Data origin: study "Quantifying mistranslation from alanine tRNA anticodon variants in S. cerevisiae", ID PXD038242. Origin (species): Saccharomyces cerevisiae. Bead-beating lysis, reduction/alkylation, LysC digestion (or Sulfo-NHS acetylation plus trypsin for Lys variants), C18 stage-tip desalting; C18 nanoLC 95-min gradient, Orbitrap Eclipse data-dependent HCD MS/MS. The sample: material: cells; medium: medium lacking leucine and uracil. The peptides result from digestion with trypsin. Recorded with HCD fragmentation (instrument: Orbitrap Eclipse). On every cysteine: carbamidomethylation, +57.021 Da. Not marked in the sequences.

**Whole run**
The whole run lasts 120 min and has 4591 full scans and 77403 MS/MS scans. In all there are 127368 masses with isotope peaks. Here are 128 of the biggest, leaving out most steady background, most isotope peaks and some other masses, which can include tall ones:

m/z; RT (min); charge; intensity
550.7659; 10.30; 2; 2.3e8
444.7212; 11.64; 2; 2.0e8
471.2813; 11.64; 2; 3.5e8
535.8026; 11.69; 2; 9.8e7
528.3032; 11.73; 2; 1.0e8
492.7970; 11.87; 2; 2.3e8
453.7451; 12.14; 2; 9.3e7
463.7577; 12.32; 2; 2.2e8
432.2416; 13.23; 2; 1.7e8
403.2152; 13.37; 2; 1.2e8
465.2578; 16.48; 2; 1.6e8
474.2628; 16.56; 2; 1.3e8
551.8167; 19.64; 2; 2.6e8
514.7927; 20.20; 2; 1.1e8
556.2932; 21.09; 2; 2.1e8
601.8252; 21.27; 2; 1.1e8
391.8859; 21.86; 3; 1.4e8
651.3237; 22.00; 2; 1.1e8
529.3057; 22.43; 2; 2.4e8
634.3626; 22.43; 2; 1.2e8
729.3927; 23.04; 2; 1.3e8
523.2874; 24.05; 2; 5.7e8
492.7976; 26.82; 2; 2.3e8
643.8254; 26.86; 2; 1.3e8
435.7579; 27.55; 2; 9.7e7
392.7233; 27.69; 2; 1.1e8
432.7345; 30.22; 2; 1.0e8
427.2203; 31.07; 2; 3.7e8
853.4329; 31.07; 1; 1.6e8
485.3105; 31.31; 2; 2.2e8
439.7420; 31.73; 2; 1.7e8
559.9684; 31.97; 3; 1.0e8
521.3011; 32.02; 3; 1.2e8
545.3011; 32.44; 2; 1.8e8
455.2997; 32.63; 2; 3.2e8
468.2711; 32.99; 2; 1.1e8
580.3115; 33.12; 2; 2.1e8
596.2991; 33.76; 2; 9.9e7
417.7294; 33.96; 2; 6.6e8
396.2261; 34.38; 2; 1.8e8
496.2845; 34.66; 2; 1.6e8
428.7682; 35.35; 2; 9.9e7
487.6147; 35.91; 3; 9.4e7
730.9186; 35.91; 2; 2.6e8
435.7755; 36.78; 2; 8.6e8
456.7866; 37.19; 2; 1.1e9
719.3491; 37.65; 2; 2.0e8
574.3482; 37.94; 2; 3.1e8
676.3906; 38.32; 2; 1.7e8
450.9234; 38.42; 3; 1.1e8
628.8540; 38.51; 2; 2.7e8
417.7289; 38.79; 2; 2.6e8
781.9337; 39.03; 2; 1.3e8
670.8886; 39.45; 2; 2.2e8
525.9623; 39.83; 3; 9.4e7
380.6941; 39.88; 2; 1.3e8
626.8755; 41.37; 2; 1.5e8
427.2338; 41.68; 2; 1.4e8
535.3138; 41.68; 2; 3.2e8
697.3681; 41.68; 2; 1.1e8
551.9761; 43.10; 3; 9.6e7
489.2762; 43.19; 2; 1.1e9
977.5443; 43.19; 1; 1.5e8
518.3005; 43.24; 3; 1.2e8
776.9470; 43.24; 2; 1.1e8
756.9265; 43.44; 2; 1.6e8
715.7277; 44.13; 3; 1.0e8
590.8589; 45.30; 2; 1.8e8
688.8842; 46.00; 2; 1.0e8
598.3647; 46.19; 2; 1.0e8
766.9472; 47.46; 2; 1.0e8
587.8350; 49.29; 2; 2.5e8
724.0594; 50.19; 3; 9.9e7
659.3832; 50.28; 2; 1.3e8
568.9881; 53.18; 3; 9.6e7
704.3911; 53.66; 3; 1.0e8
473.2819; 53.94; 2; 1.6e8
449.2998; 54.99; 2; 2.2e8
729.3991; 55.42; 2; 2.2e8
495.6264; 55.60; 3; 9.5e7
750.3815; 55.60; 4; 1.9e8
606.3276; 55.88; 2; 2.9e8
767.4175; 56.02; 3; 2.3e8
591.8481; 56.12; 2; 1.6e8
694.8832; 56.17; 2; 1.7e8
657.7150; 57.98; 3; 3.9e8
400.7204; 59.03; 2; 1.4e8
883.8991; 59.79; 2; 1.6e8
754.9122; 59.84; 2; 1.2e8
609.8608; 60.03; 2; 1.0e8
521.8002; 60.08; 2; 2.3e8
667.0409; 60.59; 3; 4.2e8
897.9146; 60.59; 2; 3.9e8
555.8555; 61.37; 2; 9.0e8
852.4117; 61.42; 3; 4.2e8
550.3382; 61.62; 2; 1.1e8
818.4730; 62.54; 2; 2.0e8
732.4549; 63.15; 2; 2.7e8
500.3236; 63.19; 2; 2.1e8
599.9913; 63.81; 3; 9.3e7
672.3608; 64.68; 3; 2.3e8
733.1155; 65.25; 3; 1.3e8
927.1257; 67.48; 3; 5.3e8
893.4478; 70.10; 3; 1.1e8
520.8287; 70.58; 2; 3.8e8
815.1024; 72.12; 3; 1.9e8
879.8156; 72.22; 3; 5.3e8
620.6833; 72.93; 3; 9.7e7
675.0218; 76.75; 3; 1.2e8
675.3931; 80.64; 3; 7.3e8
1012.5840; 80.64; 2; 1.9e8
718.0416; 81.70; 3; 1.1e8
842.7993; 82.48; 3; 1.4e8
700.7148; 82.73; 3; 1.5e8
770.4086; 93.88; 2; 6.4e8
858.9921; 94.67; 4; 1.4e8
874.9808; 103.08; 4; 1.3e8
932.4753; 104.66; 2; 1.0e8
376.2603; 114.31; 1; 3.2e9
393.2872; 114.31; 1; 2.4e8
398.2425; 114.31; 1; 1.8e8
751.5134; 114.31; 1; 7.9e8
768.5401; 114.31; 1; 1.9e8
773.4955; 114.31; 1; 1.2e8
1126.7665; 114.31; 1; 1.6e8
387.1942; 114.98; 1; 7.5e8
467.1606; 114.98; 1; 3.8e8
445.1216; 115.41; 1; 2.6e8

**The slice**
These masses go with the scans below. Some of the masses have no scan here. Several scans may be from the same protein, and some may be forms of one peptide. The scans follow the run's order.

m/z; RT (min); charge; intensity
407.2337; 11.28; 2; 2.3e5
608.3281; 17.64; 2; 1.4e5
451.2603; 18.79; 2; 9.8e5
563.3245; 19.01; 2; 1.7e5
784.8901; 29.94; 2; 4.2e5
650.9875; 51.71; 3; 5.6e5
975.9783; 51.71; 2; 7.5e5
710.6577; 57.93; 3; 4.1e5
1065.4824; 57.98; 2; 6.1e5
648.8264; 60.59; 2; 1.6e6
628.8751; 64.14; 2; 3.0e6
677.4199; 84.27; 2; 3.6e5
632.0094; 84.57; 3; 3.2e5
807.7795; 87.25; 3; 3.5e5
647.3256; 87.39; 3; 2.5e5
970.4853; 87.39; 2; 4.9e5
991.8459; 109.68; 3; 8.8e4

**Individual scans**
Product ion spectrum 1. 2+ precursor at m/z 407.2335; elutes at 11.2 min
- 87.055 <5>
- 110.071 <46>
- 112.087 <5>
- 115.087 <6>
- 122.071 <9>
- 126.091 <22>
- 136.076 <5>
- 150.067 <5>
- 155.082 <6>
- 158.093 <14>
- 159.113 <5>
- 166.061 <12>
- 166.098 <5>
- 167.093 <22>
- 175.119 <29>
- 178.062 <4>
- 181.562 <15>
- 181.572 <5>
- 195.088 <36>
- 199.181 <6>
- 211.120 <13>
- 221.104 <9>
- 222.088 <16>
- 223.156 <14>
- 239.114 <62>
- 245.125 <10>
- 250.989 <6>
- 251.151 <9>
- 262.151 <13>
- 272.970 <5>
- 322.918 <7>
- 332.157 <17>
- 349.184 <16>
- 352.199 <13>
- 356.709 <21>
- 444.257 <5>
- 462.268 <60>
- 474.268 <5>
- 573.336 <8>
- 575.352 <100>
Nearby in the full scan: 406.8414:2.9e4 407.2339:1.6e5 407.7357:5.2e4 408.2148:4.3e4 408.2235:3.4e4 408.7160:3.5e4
Likeliest peptide: THLISSR [very strong]
Peak identities:
- y(5)+, 575.352
- b(2)+, 239.114
- y(4)+, 462.268
- Imm-H, 110.071
- y(1)+, 175.119
- y(6)++, 356.709
- y(3)-NH3+, 332.157
- y(3)+, 349.184
- y(1)-NH3+, 158.093
- HL-CO internal, 223.156
- a(2)+, 211.120
- y(2)+, 262.151
- b(3)+, 352.199
- y(2)-NH3+, 245.125
- b(2)-H2O+, 221.104
- HL internal, 251.151
- Imm-R-NH3, 112.087
- y(4)-H2O+, 444.257

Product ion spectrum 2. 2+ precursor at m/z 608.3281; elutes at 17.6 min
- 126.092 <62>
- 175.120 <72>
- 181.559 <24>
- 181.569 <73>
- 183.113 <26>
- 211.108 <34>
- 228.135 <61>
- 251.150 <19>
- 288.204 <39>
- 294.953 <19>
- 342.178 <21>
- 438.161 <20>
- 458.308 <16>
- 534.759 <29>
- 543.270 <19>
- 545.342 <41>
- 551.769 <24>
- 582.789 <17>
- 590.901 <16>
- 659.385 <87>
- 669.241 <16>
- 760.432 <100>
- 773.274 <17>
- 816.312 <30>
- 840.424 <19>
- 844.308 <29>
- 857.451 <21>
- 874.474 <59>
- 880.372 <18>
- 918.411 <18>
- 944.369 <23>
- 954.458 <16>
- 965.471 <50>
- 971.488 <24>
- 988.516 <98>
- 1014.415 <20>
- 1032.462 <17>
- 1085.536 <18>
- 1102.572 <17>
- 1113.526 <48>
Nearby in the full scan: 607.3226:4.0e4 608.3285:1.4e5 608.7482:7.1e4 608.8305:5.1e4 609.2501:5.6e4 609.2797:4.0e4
Likeliest peptide: LNNNTNSK(ac)LR [very strong]
Peak identities:
- y(6)+, 760.432
- y(8)+, 988.516
- y(5)+, 659.385
- y(1)+, 175.120
- Imm-K(ac)-NH3, 126.092
- b(2)+, 228.135
- y(7)+, 874.474
- y(4)+, 545.342
- y(2)+, 288.204
- b(2)-NH3+, 211.108
- y(8)-NH3+, 971.488
- y(7)-NH3+, 857.451
- b(3)+, 342.178
- y(9)-NH3++, 543.270
- y(9)-NH3+, 1085.536
- y(9)+, 1102.572
- y(3)+, 458.308

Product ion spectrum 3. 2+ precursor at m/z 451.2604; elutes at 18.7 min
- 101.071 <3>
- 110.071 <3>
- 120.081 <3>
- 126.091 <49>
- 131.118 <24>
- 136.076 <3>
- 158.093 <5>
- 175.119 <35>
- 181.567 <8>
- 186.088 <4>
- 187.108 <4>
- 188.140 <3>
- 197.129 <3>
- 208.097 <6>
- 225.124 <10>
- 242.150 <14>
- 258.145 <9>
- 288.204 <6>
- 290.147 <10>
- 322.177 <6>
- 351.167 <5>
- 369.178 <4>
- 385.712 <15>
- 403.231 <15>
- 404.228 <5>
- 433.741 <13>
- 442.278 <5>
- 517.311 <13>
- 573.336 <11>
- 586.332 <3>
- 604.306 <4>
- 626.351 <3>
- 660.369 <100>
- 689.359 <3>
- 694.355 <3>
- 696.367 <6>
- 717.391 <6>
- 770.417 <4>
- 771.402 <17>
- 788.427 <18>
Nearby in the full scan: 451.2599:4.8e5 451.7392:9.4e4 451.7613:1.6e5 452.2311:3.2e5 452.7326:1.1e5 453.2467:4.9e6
Likeliest peptide: LQSK(ac)IDR [very strong]
Peak identities:
- y(5)+, 660.369
- Imm-K(ac)-NH3, 126.091
- y(1)+, 175.119
- y(6)+, 788.427
- y(6)-NH3+, 771.402
- y(6)-H2O++, 385.712
- y(3)+, 403.231
- b(2)+, 242.150
- y(4)+, 573.336
- y(2)+, 290.147
- b(2)-NH3+, 225.124
- SK(ac) internal, 258.145
- y(5)-NH3++, 322.177
- y(1)-NH3+, 158.093
- y(6)-H2O+, 770.417
- Imm-Q, 101.071

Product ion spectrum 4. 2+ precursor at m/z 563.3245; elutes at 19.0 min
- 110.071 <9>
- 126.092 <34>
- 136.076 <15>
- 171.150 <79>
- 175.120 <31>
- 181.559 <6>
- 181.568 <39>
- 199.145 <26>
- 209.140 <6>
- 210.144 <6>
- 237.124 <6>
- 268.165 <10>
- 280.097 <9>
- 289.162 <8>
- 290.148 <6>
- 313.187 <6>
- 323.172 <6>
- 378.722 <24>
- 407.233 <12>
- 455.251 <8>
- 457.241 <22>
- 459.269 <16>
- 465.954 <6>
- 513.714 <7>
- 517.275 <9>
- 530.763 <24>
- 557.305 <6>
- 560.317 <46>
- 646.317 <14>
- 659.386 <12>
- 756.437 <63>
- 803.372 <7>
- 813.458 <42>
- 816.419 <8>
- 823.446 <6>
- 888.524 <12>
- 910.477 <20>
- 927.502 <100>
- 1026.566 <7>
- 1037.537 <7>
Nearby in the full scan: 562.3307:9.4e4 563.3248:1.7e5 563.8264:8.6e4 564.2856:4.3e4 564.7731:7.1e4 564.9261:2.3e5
Likeliest peptide: VVNGPVTK(ac)NR [very strong]
Peak identities:
- y(8)+, 927.502
- a(2)+, 171.150
- y(6)+, 756.437
- y(4)+, 560.317
- y(7)+, 813.458
- Imm-K(ac)-NH3, 126.092
- y(1)+, 175.120
- b(2)+, 199.145
- y(6)++, 378.722
- y(8)-NH3+, 910.477
- y(3)+, 459.269
- y(5)+, 659.386
- y(7)++, 407.233
- y(2)+, 289.162
- y(8)-H2O++, 455.251
- y(9)+, 1026.566
- b(3)+, 313.187

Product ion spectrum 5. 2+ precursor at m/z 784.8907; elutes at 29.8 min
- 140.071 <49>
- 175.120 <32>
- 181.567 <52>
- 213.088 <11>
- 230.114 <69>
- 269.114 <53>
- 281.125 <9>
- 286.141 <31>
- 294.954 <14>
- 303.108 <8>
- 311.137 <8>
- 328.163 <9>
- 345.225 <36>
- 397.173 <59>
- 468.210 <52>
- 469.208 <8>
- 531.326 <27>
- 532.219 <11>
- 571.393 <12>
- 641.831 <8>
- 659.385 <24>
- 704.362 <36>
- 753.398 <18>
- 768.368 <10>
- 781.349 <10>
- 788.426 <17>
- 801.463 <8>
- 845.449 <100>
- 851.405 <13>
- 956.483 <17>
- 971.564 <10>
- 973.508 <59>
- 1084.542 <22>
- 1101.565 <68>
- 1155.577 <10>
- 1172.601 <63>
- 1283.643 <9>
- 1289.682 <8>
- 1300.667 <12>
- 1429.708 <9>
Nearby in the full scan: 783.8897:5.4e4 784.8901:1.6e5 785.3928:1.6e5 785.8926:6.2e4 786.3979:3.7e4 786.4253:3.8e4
Likeliest peptide: (ac)-PEQAQQGEQSVK(ac)R [very strong]
Peak identities:
- y(7)+, 845.449
- y(9)+, 1101.565
- y(10)+, 1172.601
- b(3)+, 397.173
- y(8)+, 973.508
- b(2)+, 269.114
- b(4)+, 468.210
- b(1)+, 140.071
- y(2)+, 345.225
- y(1)+, 175.120
- y(4)+, 531.326
- y(5)+, 659.385
- y(9)-NH3+, 1084.542
- y(6)+, 788.426
- y(8)-NH3+, 956.483
- y(11)+, 1300.667
- y(10)-NH3+, 1155.577
- b(7)+, 781.349
- QAQ internal, 328.163
- y(12)+, 1429.708
- y(11)-NH3+, 1283.643
- y(11)-H2O++, 641.831

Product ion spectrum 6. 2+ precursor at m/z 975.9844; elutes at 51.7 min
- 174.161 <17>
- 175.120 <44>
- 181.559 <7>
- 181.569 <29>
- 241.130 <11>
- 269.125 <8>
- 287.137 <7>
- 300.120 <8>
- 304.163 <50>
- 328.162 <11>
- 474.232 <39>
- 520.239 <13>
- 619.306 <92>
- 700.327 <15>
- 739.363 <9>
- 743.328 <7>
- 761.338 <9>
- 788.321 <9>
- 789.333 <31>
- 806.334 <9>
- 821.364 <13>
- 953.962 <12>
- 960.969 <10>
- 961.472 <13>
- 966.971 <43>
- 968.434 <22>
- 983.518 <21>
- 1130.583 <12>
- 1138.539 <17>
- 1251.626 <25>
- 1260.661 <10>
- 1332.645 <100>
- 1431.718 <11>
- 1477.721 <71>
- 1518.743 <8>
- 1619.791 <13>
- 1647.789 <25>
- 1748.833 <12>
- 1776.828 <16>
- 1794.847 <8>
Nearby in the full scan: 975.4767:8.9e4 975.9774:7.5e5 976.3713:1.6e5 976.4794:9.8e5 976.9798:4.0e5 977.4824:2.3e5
Likeliest peptide: (ac)-SSTRPELK(ac)FSDVSEER [strong]
Peak identities:
- b(11)+, 1332.645
- y(5)+, 619.306
- y(12)+, 1477.721
- y(2)+, 304.163
- y(1)+, 175.120
- precursor-H2O++, 966.971
- b(4)+, 474.232
- y(10)+, 1251.626
- b(14)+, 1647.789
- y(8)+, 968.434
- b(8)+, 983.518
- y(9)+, 1138.539
- b(15)+, 1776.828
- b(6)+, 700.327
- y(7)+, 821.364
- a(14)+, 1619.791
- y(4)+, 520.239
- a(15)+, 1748.833
- b(9)+, 1130.583
- b(12)+, 1431.718
- y(12)++, 739.363
- b(13)+, 1518.743
- b(3)-H2O+, 300.120
- y(2)-NH3+, 287.137

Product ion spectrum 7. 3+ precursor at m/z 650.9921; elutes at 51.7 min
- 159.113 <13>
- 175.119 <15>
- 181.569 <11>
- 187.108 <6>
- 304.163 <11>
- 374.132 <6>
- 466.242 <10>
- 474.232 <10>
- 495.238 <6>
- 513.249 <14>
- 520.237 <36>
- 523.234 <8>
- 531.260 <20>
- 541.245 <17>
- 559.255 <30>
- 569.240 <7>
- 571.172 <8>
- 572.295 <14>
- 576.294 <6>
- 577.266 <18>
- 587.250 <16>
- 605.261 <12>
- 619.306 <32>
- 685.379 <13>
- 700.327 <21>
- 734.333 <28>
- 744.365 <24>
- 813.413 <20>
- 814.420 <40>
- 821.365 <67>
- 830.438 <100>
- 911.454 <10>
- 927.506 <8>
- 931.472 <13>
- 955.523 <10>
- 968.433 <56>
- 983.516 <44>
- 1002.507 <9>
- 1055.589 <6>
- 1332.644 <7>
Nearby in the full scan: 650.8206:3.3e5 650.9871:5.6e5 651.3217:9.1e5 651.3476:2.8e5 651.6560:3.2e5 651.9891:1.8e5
The same neutral mass as scan 6, at another charge and at about the same time. Shared peaks include that scan's b(8)+, b(11)+, y(1)+, y(2)+, y(4)+, y(5)+, y(7)+ and y(8)+.
Likeliest peptide: (ac)-SSTRPELK(ac)FSDVSEER [strong]
Peak identities:
- y(7)+, 821.365
- y(8)+, 968.433
- b(8)+, 983.516
- y(4)+, 520.237
- y(5)+, 619.306
- y(6)+, 734.333
- b(6)+, 700.327
- b(7)+, 813.413
- y(1)+, 175.119
- VS-CO internal, 159.113
- y(2)+, 304.163
- b(4)+, 474.232
- a(8)+, 955.523
- y(15)++, 911.454
- b(11)+, 1332.644
- VS internal, 187.108

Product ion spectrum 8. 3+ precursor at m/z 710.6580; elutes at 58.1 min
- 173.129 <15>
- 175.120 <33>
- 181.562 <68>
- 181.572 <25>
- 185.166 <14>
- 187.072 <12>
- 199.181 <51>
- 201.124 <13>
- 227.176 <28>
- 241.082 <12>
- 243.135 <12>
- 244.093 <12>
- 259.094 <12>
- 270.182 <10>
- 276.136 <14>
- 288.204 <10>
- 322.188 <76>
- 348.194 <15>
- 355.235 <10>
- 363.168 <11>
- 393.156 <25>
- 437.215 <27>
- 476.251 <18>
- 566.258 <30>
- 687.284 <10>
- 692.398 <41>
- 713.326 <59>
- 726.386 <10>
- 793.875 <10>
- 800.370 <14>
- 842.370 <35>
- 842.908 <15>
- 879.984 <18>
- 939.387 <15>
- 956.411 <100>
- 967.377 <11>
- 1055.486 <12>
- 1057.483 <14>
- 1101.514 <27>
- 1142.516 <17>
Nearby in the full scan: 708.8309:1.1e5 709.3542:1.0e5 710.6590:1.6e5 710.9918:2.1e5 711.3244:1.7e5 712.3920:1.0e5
Likeliest peptide: IIEEEGESTSVNEFEDFR [very strong]
Peak identities:
- y(7)+, 956.411
- y(2)+, 322.188
- y(5)+, 713.326
- a(2)+, 199.181
- y(6)+, 842.370
- y(1)+, 175.120
- y(4)+, 566.258
- b(2)+, 227.176
- y(3)+, 437.215
- y(9)+, 1142.516
- y(7)-NH3+, 939.387
- b(7)+, 800.370
- EE internal, 259.094
- y(8)+, 1055.486
- EG internal, 187.072
- IE internal, 243.135
- NE internal, 244.093
- EE-H2O internal, 241.082

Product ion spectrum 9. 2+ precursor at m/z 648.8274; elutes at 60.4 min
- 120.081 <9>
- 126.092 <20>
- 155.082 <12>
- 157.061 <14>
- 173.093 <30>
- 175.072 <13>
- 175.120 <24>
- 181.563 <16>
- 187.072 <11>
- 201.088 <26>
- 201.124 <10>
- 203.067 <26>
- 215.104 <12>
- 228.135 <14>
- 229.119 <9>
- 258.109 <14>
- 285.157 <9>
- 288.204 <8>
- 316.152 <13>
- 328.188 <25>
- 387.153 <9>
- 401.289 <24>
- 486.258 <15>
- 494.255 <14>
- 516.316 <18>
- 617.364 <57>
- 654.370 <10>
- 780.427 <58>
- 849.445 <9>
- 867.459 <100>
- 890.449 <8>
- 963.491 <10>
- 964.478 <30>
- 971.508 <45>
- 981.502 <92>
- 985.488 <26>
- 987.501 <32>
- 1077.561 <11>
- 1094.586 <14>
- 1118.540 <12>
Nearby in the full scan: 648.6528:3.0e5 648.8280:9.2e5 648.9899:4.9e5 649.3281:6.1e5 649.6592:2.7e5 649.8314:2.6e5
Likeliest peptide: SDLNSYTDLLR [very strong]
Peak identities:
- y(7)+, 867.459
- y(8)+, 981.502
- y(6)+, 780.427
- y(5)+, 617.364
- y(8)-NH3+, 964.478
- b(2)+, 203.067
- y(1)+, 175.120
- y(3)+, 401.289
- y(4)+, 516.316
- LN internal, 228.135
- y(9)+, 1094.586
- b(3)+, 316.152
- a(2)+, 175.072
- y(9)-NH3+, 1077.561
- DL-CO internal, 201.124
- y(8)-H2O+, 963.491
- DL internal, 229.119
- y(7)-H2O+, 849.445
- y(2)+, 288.204

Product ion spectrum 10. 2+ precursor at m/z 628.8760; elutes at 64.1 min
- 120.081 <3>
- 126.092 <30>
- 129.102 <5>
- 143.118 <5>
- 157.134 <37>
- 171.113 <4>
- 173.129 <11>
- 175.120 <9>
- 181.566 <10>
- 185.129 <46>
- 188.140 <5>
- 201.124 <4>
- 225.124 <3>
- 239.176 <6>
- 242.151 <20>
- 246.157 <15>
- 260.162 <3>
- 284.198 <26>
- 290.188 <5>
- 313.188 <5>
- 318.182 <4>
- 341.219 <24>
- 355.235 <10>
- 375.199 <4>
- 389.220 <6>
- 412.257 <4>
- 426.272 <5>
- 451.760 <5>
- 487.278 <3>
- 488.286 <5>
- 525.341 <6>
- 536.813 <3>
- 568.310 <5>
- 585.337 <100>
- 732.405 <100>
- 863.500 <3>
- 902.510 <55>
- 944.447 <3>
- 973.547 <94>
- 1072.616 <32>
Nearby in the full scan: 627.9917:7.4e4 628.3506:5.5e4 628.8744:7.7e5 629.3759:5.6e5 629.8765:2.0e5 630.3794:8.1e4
Likeliest peptide: ALVAK(ac)FPIEAR [very strong]
Peak identities:
- y(6)+, 732.405
- y(5)+, 585.337
- y(8)+, 973.547
- y(7)+, 902.510
- b(2)+, 185.129
- a(2)+, 157.134
- y(9)+, 1072.616
- Imm-K(ac)-NH3, 126.092
- b(3)+, 284.198
- VAK(ac) internal, 341.219
- AK(ac) internal, 242.151
- y(2)+, 246.157
- b(4)+, 355.235
- y(1)+, 175.120
- b(5)+, 525.341
- AK(ac)F internal, 389.220
- y(4)+, 488.286
- Imm-K(ac), 143.118
- K(ac)F-CO internal, 290.188
- y(7)++, 451.760
- y(5)-NH3+, 568.310
- VA internal, 171.113
- K(ac)F internal, 318.182
- y(3)+, 375.199
- y(8)++, 487.278
- Imm-F, 120.081
- y(9)++, 536.813

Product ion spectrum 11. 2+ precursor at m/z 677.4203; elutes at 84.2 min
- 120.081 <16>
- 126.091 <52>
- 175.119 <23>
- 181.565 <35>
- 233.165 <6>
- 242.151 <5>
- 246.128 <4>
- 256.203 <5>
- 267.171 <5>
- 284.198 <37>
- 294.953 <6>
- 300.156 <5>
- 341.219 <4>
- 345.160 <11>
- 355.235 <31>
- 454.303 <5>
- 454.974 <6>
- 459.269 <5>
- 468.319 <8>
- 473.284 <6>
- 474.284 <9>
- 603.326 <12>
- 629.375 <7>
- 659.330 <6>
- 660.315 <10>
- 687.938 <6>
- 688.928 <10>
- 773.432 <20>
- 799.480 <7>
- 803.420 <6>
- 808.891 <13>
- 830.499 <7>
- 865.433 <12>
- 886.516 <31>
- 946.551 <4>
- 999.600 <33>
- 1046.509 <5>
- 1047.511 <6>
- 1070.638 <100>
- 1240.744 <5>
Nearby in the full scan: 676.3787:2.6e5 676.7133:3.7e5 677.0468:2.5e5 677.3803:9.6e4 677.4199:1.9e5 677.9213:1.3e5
Likeliest peptide: LK(ac)ALLK(ac)EWIR [strong]
Peak identities:
- y(8)+, 1070.638
- Imm-K(ac)-NH3, 126.091
- b(2)+, 284.198
- y(7)+, 999.600
- b(3)+, 355.235
- y(6)+, 886.516
- y(1)+, 175.119
- y(5)+, 773.432
- y(4)+, 603.326
- y(3)+, 474.284
- b(4)+, 468.319
- K(ac)A internal, 242.151
- K(ac)E internal, 300.156
- y(9)+, 1240.744
- b(2)-NH3+, 267.171
- a(2)+, 256.203

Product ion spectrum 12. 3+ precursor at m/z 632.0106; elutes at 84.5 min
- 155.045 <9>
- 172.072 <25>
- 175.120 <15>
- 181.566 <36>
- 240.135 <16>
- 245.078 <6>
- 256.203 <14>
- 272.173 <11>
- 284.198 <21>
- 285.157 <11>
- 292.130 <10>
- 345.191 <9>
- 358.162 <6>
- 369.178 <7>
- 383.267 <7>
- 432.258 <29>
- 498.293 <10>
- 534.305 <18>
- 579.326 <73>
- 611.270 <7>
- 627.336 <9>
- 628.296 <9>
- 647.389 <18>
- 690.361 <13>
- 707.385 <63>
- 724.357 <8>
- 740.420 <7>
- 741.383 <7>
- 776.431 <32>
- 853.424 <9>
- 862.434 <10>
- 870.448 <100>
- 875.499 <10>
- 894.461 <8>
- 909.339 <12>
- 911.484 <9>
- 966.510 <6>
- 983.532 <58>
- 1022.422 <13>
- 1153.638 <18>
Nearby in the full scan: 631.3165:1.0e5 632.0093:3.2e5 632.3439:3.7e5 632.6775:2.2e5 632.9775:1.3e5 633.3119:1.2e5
Likeliest peptide: GNLEDVLK(ac)IYQFSK(ac)R [strong]
Peak identities:
- y(6)+, 870.448
- y(4)+, 579.326
- y(5)+, 707.385
- y(7)+, 983.532
- y(3)+, 432.258
- b(2)+, 172.072
- LK(ac) internal, 284.198
- y(8)+, 1153.638
- y(1)+, 175.120
- LK(ac)-CO internal, 256.203
- y(5)-NH3+, 690.361
- b(3)+, 285.157
- DVLK(ac) internal, 498.293
- YQ internal, 292.130
- b(2)-NH3+, 155.045
- y(5)-H2O++, 345.191
- y(6)-NH3+, 853.424
- b(6)+, 628.296
- b(8)+, 911.484
- b(8)-NH3+, 894.461
- b(7)-NH3+, 724.357
- b(6)-NH3+, 611.270
- VLK(ac) internal, 383.267
- b(7)+, 741.383
- LED internal, 358.162
- ED internal, 245.078
- y(7)-NH3+, 966.510

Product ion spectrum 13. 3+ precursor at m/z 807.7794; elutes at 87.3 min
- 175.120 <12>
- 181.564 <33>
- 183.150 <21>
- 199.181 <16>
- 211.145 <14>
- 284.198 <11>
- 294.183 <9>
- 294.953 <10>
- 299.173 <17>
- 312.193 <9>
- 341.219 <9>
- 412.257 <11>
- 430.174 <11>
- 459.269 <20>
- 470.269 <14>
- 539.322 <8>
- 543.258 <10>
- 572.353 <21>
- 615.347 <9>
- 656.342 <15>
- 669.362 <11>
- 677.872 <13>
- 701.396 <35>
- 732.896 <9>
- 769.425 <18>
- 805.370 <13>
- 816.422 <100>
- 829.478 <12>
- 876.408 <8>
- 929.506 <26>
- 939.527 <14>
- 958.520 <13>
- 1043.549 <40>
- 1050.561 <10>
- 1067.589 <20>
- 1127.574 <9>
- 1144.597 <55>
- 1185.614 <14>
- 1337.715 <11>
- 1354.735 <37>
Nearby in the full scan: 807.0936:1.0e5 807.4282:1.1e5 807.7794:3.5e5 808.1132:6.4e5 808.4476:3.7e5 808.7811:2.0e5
Likeliest peptide: LLNEWLK(ac)QPLTNIDEINK(ac)R [strong]
Peak identities:
- y(6)+, 816.422
- y(9)+, 1144.597
- y(8)+, 1043.549
- y(11)+, 1354.735
- y(5)+, 701.396
- y(7)+, 929.506
- PL-CO internal, 183.150
- y(4)+, 572.353
- y(3)+, 459.269
- b(8)+, 1067.589
- b(6)+, 769.425
- K(ac)Q internal, 299.173
- a(2)+, 199.181
- b(5)+, 656.342
- b(7)+, 939.527
- PL internal, 211.145
- y(11)++, 677.872
- y(1)+, 175.120
- NEW internal, 430.174
- y(11)-NH3++, 669.362
- y(11)-NH3+, 1337.715
- LK(ac)Q internal, 412.257
- LK(ac) internal, 284.198
- LNEW internal, 543.258
- b(8)-NH3+, 1050.561
- y(9)-NH3+, 1127.574
- PLT-H2O internal, 294.183
- b(3)+, 341.219
- y(12)-H2O++, 732.896
- PLT internal, 312.193
- PLTNI internal, 539.322

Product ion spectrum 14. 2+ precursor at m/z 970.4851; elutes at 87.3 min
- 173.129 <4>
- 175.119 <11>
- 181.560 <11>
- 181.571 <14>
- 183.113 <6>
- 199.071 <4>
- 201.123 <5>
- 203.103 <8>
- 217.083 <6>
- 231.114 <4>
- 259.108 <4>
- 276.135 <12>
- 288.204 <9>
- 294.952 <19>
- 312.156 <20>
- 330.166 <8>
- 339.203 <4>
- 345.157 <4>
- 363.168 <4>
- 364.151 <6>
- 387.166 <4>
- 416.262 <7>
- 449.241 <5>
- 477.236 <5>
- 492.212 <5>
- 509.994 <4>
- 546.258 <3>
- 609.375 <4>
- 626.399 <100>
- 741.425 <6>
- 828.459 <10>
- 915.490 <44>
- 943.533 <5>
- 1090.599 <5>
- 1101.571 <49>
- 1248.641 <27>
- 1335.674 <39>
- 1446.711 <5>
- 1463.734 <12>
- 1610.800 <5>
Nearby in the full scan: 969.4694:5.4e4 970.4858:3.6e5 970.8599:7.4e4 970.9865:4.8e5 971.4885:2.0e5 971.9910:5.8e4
Likeliest peptide: LSEFQSFWSSDPLQIR [very strong]
Peak identities:
- y(5)+, 626.399
- y(9)+, 1101.571
- y(8)+, 915.490
- y(11)+, 1335.674
- y(10)+, 1248.641
- b(3)-H2O+, 312.156
- y(12)+, 1463.734
- FQ internal, 276.135
- y(1)+, 175.119
- y(7)+, 828.459
- y(2)+, 288.204
- b(3)+, 330.166
- y(3)+, 416.262
- y(6)+, 741.425
- SEF internal, 364.151
- SE internal, 217.083
- b(2)-H2O+, 183.113
- y(12)-NH3+, 1446.711
- b(4)+, 477.236
- b(2)+, 201.123
- y(13)+, 1610.800
- y(8)-H2O++, 449.241
- SEFQ internal, 492.212
- y(5)-NH3+, 609.375
- a(2)+, 173.129
- FQS internal, 363.168
- SE-H2O internal, 199.071
- FQS-H2O internal, 345.157
- PLQ internal, 339.203

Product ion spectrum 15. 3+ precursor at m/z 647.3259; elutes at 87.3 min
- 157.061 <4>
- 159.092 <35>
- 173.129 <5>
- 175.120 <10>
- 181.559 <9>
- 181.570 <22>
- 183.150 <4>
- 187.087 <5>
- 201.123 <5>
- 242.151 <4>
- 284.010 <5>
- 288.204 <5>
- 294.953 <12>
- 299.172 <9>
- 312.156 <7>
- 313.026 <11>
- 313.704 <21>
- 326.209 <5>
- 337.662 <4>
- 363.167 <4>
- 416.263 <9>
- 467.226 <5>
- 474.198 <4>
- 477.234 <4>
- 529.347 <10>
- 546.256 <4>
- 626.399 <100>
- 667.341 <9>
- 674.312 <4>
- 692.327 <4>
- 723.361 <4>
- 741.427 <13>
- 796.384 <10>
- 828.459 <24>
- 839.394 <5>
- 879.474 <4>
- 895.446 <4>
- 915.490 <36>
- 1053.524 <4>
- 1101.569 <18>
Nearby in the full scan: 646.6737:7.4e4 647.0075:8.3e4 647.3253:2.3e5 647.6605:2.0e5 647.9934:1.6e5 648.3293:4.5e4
Same neutral mass as scan 14, in a different charge state and at about the same time. Shared peaks include scan 14's y(1)+, y(2)+, y(3)+, y(5)+, y(6)+, y(7)+, y(8)+ and y(9)+.
Likeliest peptide: LSEFQSFWSSDPLQIR [very strong]
Peak identities:
- y(5)+, 626.399
- y(8)+, 915.490
- Imm-W, 159.092
- y(7)+, 828.459
- y(5)++, 313.704
- y(9)+, 1101.569
- y(6)+, 741.427
- y(1)+, 175.120
- y(4)+, 529.347
- y(3)+, 416.263
- b(3)-H2O+, 312.156
- b(2)+, 201.123
- a(2)+, 173.129
- b(7)+, 839.394
- y(2)+, 288.204
- b(6)-H2O+, 674.312
- b(4)+, 477.234
- y(12)-H2O++, 723.361
- FQS internal, 363.167
- b(6)+, 692.327
- LQ internal, 242.151

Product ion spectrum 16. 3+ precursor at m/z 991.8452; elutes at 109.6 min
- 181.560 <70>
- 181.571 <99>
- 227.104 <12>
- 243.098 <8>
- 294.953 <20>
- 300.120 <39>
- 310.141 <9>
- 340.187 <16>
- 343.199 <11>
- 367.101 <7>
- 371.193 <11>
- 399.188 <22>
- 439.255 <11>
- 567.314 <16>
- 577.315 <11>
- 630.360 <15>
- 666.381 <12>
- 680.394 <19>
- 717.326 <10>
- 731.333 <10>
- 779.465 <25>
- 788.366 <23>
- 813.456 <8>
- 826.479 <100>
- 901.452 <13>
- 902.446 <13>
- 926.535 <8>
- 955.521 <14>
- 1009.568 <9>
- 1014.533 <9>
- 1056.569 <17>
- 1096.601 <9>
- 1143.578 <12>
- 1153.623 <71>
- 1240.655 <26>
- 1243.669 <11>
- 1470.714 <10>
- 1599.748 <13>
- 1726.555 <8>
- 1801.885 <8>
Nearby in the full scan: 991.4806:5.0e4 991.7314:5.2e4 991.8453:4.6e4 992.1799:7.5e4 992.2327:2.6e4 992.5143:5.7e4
Likeliest peptide: IPEIVQVFTSFLEDDSPTEPVNELVR [strong]
Peak identities:
- y(7)+, 826.479
- y(10)+, 1153.623
- DSP internal, 300.120
- y(11)+, 1240.655
- b(7)+, 779.465
- b(6)+, 680.394
- y(9)+, 1056.569
- PEIVQ internal, 567.314
- b(3)+, 340.187
- y(5)+, 630.360
- y(8)+, 955.521
- y(14)+, 1599.748
- PEIVQV internal, 666.381
- PE internal, 227.104
- y(10)++, 577.315
- b(11)-H2O+, 1243.669
- PEIV internal, 439.255
- y(13)+, 1470.714
- b(10)-H2O+, 1096.601
- b(9)-H2O+, 1009.568
- b(8)+, 926.535

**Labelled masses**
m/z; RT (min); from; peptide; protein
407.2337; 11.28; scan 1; THLISSR; MSH2
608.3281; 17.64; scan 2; LNNNTNSK(ac)LR; DAM1
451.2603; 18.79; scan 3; LQSK(ac)IDR; ASG1
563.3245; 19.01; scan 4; VVNGPVTK(ac)NR; DAM1
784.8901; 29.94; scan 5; (ac)-PEQAQQGEQSVK(ac)R; ASG1
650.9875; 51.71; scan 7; (ac)-SSTRPELK(ac)FSDVSEER; MSH2
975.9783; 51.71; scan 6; (ac)-SSTRPELK(ac)FSDVSEER; MSH2
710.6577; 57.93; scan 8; IIEEEGESTSVNEFEDFR; KAP122
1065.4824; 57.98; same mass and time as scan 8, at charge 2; IIEEEGESTSVNEFEDFR; KAP122
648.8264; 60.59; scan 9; SDLNSYTDLLR; KAP122
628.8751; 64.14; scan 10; ALVAK(ac)FPIEAR; KAP122
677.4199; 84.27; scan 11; LK(ac)ALLK(ac)EWIR; MSH2
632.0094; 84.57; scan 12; GNLEDVLK(ac)IYQFSK(ac)R; MSH2
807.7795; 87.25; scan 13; LLNEWLK(ac)QPLTNIDEINK(ac)R; MSH2
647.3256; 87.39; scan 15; LSEFQSFWSSDPLQIR; KAP122
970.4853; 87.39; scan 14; LSEFQSFWSSDPLQIR; KAP122
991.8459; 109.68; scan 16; IPEIVQVFTSFLEDDSPTEPVNELVR; MSH2

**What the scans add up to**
- Scans 1, 6, 7, 11, 12, 13 and 16: 6 peptides of DNA mismatch repair protein MSH2 (MSH2, P25847). These scans cover residues 2-17, 353-371, 410-450, 651-657 and 906-915 of its 964 residues.
- Scans 2 and 4: 2 peptides of DASH complex subunit DAM1 (DAM1, P53267). These scans cover residues 245-254 and 300-309 of its 343 residues.
- Scans 3 and 5: 2 peptides of Activator of stress genes 1 (ASG1, P40467). These scans cover residues 2-14 and 126-132 of its 964 residues.
- Scans 8, 9, 10, 14 and 15: 4 peptides of Importin beta-like protein KAP122 (KAP122, P32767). These scans cover residues 478-495, 786-801 and 1008-1029 of its 1081 residues.